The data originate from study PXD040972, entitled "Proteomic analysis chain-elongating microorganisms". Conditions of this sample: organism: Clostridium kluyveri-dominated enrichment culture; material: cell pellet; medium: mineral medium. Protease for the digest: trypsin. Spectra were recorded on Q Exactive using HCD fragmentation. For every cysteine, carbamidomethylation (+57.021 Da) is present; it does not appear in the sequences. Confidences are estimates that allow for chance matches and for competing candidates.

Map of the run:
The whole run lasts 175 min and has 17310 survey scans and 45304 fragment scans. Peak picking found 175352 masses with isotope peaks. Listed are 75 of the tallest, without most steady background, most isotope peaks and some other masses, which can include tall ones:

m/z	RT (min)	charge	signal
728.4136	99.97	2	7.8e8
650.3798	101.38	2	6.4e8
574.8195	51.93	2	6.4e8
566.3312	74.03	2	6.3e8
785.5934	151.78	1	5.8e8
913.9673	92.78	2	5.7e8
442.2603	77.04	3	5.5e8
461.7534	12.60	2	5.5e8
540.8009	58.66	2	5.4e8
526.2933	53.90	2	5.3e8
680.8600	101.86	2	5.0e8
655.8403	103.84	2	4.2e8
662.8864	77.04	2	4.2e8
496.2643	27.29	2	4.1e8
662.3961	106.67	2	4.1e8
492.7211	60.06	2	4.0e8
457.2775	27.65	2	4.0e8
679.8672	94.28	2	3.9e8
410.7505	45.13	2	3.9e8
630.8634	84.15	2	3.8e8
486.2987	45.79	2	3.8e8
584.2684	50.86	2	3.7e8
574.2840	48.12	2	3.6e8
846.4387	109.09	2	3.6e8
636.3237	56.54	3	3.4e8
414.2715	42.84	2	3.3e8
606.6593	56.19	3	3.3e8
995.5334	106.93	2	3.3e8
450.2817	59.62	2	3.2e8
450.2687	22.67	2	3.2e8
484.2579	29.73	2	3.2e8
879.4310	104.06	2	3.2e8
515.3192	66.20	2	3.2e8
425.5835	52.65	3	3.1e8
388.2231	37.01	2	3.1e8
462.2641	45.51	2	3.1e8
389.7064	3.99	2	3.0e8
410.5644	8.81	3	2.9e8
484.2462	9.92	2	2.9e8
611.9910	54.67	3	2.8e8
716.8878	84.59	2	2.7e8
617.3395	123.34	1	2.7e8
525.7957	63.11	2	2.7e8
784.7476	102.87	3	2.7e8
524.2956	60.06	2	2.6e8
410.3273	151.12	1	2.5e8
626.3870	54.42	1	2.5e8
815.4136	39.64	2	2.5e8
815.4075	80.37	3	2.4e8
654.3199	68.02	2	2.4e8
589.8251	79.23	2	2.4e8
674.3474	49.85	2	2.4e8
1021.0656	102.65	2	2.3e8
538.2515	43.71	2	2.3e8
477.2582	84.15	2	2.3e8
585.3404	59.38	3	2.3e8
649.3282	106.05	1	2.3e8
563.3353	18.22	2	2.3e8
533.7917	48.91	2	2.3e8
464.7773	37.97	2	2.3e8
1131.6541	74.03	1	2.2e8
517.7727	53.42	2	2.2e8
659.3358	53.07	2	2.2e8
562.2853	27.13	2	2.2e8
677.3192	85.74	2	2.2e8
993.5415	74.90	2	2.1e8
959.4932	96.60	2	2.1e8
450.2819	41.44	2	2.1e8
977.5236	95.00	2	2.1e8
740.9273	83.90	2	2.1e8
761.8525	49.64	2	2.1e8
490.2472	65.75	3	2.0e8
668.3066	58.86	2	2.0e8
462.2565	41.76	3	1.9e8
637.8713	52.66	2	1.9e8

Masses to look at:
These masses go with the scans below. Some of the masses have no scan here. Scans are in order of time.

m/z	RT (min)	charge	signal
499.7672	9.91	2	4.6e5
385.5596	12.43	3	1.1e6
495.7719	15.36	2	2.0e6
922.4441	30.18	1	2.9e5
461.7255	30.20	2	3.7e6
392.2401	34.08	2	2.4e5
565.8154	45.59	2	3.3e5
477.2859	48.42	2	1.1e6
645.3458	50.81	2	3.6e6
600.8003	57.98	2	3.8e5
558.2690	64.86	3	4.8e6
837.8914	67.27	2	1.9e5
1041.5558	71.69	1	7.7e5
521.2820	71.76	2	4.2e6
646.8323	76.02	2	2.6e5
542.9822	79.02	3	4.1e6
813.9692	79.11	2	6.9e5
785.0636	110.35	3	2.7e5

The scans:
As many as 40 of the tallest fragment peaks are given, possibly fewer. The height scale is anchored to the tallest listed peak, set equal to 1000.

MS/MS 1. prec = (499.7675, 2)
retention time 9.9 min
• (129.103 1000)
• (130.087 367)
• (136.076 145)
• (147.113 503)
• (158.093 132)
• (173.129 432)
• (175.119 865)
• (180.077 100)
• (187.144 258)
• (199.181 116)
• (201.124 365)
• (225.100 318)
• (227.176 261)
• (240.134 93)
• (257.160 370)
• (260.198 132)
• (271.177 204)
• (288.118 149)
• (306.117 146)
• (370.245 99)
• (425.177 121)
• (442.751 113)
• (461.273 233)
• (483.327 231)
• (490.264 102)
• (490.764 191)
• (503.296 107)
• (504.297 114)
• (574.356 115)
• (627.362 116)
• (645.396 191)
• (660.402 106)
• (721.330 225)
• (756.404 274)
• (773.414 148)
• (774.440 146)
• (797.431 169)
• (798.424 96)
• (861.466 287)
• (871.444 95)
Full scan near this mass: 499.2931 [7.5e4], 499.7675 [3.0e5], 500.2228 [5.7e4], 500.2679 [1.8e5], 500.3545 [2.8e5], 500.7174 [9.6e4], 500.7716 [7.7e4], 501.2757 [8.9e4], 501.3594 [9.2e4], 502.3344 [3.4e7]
Top candidate: HSEAIGGSLK, 99%
Fragment matches:
ion	m/z
y1-H2O	129.103
y1	147.113
y1-NH3	130.087
b2	225.100
y9	861.466
y5	461.273
b8-H2O	721.330
prec-H2O++	490.764
y7	645.396
int(SEA)	288.118
y8	774.440
y2	260.198
b4	425.177
y6	574.356

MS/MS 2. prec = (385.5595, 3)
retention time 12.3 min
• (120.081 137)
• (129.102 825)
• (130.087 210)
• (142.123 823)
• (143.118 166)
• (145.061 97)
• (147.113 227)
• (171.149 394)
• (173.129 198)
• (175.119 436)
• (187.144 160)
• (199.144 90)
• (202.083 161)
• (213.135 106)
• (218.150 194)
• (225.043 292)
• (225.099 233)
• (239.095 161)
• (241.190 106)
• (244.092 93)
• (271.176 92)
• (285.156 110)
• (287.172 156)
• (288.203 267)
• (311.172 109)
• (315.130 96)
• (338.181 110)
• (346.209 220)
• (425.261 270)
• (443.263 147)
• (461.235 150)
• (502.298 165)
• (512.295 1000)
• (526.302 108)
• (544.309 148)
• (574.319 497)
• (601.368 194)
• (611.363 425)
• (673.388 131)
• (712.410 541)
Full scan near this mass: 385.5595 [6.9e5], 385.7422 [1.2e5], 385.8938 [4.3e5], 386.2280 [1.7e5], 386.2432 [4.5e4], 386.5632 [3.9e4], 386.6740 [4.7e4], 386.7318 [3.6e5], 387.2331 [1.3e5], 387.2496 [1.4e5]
Top candidate: KSGGITVSHLR, 99%
Fragment matches:
ion	m/z
y4	512.295
y6	712.410
y1	175.119
y5	611.363
y3	425.261
y2	288.203
int(SGG)	202.083
b6	544.309
b5	443.263
int(SHL)	338.181
b6-H2O	526.302
y3++	213.135
y2-NH3	271.176

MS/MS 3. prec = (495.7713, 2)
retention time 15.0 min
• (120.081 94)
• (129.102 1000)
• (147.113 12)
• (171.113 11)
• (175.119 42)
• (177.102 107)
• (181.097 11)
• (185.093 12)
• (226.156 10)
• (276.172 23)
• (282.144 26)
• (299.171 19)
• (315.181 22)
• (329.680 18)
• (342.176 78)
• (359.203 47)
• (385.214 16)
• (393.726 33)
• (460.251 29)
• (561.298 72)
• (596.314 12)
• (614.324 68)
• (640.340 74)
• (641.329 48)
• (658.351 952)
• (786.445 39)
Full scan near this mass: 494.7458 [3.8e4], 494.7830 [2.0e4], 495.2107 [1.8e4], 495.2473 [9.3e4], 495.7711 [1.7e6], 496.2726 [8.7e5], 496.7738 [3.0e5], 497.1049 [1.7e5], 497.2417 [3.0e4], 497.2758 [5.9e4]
Top candidate: GFKPTTPSR, 99%
Fragment matches:
ion	m/z
y6	658.351
a2	177.102
imm(F)	120.081
y3-NH3	342.176
y6-H2O	640.340
y5	561.298
b6-H2O	614.324
y6-NH3	641.329
y3	359.203
y1	175.119
y7	786.445
y7++	393.726
y4	460.251
int(FK)	276.172
b3-H2O	315.181
y6++	329.680
y7-NH3++	385.214
int(PS)	185.093
int(KP)	226.156

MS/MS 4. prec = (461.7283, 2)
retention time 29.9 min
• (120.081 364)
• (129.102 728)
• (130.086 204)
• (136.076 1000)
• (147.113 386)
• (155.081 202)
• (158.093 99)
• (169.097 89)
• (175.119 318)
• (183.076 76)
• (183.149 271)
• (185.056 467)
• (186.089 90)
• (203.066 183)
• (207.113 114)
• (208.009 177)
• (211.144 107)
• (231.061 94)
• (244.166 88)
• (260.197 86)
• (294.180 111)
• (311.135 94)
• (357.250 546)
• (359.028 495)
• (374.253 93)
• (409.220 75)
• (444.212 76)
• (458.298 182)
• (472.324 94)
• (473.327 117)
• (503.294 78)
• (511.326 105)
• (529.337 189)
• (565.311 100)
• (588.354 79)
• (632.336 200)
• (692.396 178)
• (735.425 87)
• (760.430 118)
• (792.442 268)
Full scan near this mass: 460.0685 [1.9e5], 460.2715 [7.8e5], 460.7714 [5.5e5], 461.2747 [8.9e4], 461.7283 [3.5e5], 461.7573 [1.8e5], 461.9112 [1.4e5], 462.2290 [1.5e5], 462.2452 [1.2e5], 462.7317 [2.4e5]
Top candidate: DDYATPIK, 99%
Fragment matches:
ion	m/z
imm(Y)	136.076
y1-H2O	129.102
y3	357.250
y1	147.113
y1-NH3	130.086
y5	529.337
a2	203.066
y4	458.298
y6	692.396
y5-H2O	511.326
b2	231.061
y2	260.197

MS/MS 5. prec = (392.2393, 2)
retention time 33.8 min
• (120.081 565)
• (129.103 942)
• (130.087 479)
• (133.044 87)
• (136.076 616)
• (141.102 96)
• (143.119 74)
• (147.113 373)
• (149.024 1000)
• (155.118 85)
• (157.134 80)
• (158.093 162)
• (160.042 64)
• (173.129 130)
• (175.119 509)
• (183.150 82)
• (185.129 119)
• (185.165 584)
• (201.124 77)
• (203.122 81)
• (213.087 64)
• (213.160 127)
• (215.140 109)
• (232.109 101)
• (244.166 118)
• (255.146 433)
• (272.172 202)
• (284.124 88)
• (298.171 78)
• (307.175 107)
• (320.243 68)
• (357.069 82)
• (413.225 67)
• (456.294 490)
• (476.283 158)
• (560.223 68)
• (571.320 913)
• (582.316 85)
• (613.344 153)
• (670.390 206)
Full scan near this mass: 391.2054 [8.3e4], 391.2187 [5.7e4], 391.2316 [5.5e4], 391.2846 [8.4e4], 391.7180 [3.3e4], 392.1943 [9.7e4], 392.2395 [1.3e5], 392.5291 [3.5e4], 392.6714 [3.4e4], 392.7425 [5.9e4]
Top candidate: IVDAIPR, 98%
Fragment matches:
ion	m/z
y5	571.320
a2	185.165
y1	175.119
y4	456.294
y2-NH3	255.146
y6	670.390
y2	272.172
y1-NH3	158.093
b2	213.160

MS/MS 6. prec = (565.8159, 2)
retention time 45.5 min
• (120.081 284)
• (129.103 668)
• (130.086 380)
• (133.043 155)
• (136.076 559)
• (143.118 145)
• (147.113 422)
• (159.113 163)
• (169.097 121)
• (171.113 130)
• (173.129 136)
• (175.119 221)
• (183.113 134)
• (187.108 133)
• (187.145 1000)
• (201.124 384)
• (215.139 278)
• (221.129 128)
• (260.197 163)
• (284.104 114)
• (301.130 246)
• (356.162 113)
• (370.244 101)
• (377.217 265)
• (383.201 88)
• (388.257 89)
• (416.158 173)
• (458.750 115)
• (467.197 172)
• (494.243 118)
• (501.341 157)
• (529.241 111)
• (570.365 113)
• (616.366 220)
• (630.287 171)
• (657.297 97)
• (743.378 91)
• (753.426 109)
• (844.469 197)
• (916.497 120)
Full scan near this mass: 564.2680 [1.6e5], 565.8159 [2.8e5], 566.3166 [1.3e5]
Top candidate: TLYHDIQLK, 99%
Fragment matches:
ion	m/z
a2	187.145
y1-H2O	129.103
imm(Y)	136.076
y1	147.113
y1-NH3	130.086
b2	215.139
y6++	377.217
int(YH)	301.130
y5	616.366
int(YHD)	416.158
b5	630.287
y2	260.197
y4	501.341
y7	916.497
y7++	458.750
int(LYHD)	529.241
y6	753.426
y3-H2O	370.244
b6	743.378
y3	388.257

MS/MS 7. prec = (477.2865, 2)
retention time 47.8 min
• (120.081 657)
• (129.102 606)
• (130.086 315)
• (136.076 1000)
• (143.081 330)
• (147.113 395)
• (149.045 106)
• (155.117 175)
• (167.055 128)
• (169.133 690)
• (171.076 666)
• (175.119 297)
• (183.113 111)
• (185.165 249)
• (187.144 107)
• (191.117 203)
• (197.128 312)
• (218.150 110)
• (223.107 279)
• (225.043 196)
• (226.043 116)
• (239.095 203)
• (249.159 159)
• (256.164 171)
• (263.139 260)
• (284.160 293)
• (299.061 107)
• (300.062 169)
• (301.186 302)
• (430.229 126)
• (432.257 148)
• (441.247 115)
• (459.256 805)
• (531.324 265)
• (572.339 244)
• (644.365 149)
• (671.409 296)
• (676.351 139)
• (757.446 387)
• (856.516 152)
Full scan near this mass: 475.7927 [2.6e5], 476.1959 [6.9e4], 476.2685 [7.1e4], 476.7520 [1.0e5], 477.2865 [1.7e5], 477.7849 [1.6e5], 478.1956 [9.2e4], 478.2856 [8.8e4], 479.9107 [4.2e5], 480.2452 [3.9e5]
Top candidate: PVITIEGPK, 99%
Fragment matches:
ion	m/z
a2	169.133
y1-H2O	129.102
y1	147.113
y7	757.446
y1-NH3	130.086
b2	197.128
y3	301.186
y3-NH3	284.160
y8	856.516
y6	644.365
y4	430.229

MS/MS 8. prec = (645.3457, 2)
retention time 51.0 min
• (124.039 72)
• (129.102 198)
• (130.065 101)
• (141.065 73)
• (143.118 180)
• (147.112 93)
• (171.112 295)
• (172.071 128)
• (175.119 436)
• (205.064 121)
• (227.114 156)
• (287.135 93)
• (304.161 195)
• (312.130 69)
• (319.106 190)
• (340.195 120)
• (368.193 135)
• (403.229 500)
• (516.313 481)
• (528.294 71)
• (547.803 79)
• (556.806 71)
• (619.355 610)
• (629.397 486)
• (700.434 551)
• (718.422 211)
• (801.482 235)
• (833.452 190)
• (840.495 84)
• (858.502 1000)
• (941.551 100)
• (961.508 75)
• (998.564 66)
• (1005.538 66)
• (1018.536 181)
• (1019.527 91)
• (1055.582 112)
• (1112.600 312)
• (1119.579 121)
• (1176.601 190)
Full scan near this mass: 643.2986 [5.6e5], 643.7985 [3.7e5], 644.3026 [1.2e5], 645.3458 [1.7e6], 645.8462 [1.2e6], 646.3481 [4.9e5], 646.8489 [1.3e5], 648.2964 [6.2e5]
Top candidate: IGGGM[Oxidation]GTALIVER, 99%
Fragment matches:
ion	m/z
y8	858.502
y6	700.434
y3	403.229
y5	629.397
y4	516.313
y1	175.119
y12-CH4SO	1112.600
b2	171.112
y7	801.482
y2	304.161
y12	1176.601
int(GGGM[Oxidation])	319.106
a2	143.118
b5-CH4SO	368.193
int(GGG)	172.071
y11	1119.579
int(GM[Oxidation])	205.064
y11-CH4SO	1055.582
y2-NH3	287.135
y8-H2O	840.495
y10-CH4SO	998.564
y9	1005.538

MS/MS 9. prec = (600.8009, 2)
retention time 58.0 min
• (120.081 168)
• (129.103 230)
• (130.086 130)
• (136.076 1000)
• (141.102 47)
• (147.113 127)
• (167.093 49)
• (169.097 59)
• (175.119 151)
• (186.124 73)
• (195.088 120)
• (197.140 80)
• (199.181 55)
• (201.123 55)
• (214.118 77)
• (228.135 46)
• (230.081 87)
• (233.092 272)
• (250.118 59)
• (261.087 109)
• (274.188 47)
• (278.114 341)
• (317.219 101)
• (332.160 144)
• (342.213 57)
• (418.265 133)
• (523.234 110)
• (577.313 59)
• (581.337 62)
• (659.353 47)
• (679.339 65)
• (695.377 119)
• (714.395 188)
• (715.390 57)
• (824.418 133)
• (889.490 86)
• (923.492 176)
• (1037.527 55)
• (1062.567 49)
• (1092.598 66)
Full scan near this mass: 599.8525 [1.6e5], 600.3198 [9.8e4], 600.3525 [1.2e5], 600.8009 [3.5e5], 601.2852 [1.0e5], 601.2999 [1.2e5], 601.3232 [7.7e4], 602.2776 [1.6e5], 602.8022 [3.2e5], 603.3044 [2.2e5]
Top candidate: YNVENYTGLK, 99%
Fragment matches:
ion	m/z
imm(Y)	136.076
b2	278.114
y1-H2O	129.103
y8	923.492
y7	824.418
y4	418.265
y1-NH3	130.086
y1	147.113
y6	695.377
b2-NH3	261.087
y3	317.219
int(NV)	214.118
int(NV-CO)	186.124
y5	581.337
a2	250.118
y9	1037.527

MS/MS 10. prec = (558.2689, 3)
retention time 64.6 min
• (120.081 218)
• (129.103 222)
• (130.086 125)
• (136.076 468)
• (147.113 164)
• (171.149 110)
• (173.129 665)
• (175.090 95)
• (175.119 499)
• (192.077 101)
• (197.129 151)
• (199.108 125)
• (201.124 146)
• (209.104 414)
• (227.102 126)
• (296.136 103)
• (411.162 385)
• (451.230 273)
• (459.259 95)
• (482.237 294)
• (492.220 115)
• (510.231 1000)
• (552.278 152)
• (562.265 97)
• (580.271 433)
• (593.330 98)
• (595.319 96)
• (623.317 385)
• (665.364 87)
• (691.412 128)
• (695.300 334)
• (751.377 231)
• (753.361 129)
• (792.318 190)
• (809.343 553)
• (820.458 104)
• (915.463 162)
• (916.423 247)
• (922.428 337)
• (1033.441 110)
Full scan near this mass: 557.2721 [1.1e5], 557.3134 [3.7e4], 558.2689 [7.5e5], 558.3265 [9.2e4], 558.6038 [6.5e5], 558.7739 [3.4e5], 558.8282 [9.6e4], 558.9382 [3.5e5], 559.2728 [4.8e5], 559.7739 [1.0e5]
Top candidate: AHSDVIQINDEFER, 99%
Fragment matches:
ion	m/z
b5	510.231
y6	809.343
y1	175.119
y4	580.271
b2	209.104
b4	411.162
b6	623.317
y7	922.428
y5	695.300
a5	482.237
y3	451.230
b7	751.377
imm(F)	120.081
y6-NH3	792.318
b5-H2O	492.220
b3	296.136
y4-H2O	562.265
a6	595.319

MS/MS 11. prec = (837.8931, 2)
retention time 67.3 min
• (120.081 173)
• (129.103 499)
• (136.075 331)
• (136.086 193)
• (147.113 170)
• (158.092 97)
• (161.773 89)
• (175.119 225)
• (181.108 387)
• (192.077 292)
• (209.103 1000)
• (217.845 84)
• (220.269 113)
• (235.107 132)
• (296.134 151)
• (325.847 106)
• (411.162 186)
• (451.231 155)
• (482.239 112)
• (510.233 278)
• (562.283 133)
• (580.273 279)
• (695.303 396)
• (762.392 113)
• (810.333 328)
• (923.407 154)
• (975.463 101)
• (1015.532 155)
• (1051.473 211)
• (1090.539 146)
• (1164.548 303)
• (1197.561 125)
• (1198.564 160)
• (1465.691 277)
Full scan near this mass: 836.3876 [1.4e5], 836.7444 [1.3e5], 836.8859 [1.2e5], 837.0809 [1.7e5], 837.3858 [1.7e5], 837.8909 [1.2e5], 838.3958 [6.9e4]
Top candidate: AHSDVIQIN[Deamidated]DEFER at M+1, 90%
Fragment matches:
ion	m/z
b2	209.103
y5	695.303
a2	181.108
y6	810.333
y9	1164.548
y4	580.273
b5	510.233
y12	1465.691
y1	175.119
y8	1051.473
b4	411.162
imm(F)	120.081
y3	451.231
y7	923.407
b3	296.134
a5	482.239
y1-NH3	158.092

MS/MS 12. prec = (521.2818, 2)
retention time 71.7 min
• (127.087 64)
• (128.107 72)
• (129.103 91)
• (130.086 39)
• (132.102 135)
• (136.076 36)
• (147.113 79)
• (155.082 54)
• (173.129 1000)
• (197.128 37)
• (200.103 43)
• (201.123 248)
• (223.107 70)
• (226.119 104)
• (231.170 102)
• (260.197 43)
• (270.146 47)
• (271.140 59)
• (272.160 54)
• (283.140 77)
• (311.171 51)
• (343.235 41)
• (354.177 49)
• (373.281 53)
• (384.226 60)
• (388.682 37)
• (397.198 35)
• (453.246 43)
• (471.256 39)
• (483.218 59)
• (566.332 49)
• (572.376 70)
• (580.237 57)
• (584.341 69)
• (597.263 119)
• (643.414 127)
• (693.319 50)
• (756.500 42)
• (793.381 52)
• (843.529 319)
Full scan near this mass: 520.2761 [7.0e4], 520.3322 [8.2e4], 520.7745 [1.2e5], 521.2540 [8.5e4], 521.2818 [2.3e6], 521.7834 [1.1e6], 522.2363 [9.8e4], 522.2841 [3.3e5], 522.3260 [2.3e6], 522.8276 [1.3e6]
Top candidate: GPQAENITVL, 99%
Fragment matches:
ion	m/z
y1	132.102
b6	597.263
y2	231.170
b3	283.140
a2	127.087
b5	483.218
b6-NH3	580.237
b2	155.082
b8-H2O	793.381
b7-NH3	693.319
b4	354.177

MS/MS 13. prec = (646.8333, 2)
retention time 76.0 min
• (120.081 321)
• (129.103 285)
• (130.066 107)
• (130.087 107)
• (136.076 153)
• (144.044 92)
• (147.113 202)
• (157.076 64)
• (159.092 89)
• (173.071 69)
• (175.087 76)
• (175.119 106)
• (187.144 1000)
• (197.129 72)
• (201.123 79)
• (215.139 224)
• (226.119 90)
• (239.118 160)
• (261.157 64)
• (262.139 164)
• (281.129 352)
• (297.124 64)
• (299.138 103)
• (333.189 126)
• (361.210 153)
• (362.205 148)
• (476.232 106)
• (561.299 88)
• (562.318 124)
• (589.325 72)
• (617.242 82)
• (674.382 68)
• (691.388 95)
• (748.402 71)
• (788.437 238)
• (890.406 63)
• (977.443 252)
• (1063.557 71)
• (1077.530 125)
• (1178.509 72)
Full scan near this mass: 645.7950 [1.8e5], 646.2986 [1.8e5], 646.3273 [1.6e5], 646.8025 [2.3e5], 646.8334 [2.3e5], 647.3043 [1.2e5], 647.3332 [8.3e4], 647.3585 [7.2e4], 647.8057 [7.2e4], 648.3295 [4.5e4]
Top candidate: QTFQNIIDSAR, 95%
Fragment matches:
ion	m/z
imm(F)	120.081
y7	788.437
y3	333.189
y1	175.119
y5	561.299
y9	1063.557
y6	674.382
Looks chimeric with: TLEEAWSLTNK, charge 2, m/z 646.33; its peaks: y1 147.113, b2 215.139, y2 261.157, y3 362.205, y5 562.318, y6 748.402, y9 1077.530

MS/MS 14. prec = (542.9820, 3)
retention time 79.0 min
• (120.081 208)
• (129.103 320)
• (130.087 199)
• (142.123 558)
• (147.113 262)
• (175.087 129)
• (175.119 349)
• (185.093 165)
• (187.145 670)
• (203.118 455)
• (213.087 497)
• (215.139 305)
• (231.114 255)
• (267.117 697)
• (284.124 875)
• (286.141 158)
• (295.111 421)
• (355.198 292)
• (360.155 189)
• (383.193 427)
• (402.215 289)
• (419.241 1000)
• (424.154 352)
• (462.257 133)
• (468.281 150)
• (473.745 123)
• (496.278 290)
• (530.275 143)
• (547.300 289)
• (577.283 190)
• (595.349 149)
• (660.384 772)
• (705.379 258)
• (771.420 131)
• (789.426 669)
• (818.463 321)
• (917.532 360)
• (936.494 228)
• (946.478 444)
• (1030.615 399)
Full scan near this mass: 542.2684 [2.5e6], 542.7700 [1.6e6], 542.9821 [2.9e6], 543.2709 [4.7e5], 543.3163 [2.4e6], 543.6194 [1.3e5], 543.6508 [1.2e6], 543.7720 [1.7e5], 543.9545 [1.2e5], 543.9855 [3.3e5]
Top candidate: ITPDAVLVIKDDTVK, 99%
Fragment matches:
ion	m/z
int(PDA)	284.124
a2	187.145
int(PDAV)	383.193
y9	1030.615
y8	917.532
y7	818.463
y1-H2O	129.103
b2	215.139
int(PDAVL)	496.278
y1	147.113
y6	705.379
y1-NH3	130.087
y5	577.283
int(DAV)	286.141
int(PDAVLV)	595.349
y4	462.257

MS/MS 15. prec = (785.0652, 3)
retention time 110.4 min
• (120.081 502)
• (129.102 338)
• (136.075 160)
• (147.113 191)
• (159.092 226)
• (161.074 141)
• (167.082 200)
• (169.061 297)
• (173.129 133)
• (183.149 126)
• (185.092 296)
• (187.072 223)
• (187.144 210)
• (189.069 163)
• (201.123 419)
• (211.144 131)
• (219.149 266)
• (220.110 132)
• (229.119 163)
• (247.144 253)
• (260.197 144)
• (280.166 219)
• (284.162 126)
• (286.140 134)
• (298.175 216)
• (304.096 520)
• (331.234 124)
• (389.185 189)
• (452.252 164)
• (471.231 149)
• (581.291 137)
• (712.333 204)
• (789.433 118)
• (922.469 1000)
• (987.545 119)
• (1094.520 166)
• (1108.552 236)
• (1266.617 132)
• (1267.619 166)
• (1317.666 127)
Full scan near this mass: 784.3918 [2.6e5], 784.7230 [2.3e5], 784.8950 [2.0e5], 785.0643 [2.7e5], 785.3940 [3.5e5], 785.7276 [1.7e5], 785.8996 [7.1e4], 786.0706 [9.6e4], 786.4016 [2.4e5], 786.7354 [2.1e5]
Top candidate: GMDIVFVTTANTDEEAKELLR at M+1, 60%
Fragment matches:
ion	m/z
b3	304.096
imm(F)	120.081
b2	189.069
a2	161.074
y11	1317.666
y8	987.545

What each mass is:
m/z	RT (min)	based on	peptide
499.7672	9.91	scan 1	HSEAIGGSLK
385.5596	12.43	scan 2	KSGGITVSHLR
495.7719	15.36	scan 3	GFKPTTPSR
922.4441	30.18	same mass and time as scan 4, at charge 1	DDYATPIK
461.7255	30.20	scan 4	DDYATPIK
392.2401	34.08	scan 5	IVDAIPR
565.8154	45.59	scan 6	TLYHDIQLK
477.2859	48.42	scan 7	PVITIEGPK
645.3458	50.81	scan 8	IGGGM[Oxidation]GTALIVER
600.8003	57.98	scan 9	YNVENYTGLK
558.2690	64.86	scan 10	AHSDVIQINDEFER
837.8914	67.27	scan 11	AHSDVIQIN[Deamidated]DEFER at M+1
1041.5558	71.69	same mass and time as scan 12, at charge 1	GPQAENITVL
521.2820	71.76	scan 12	GPQAENITVL
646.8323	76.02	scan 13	QTFQNIIDSAR
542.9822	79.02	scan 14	ITPDAVLVIKDDTVK
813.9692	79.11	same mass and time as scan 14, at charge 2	ITPDAVLVIKDDTVK
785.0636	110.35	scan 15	GMDIVFVTTANTDEEAKELLR at M+1 (uncertain)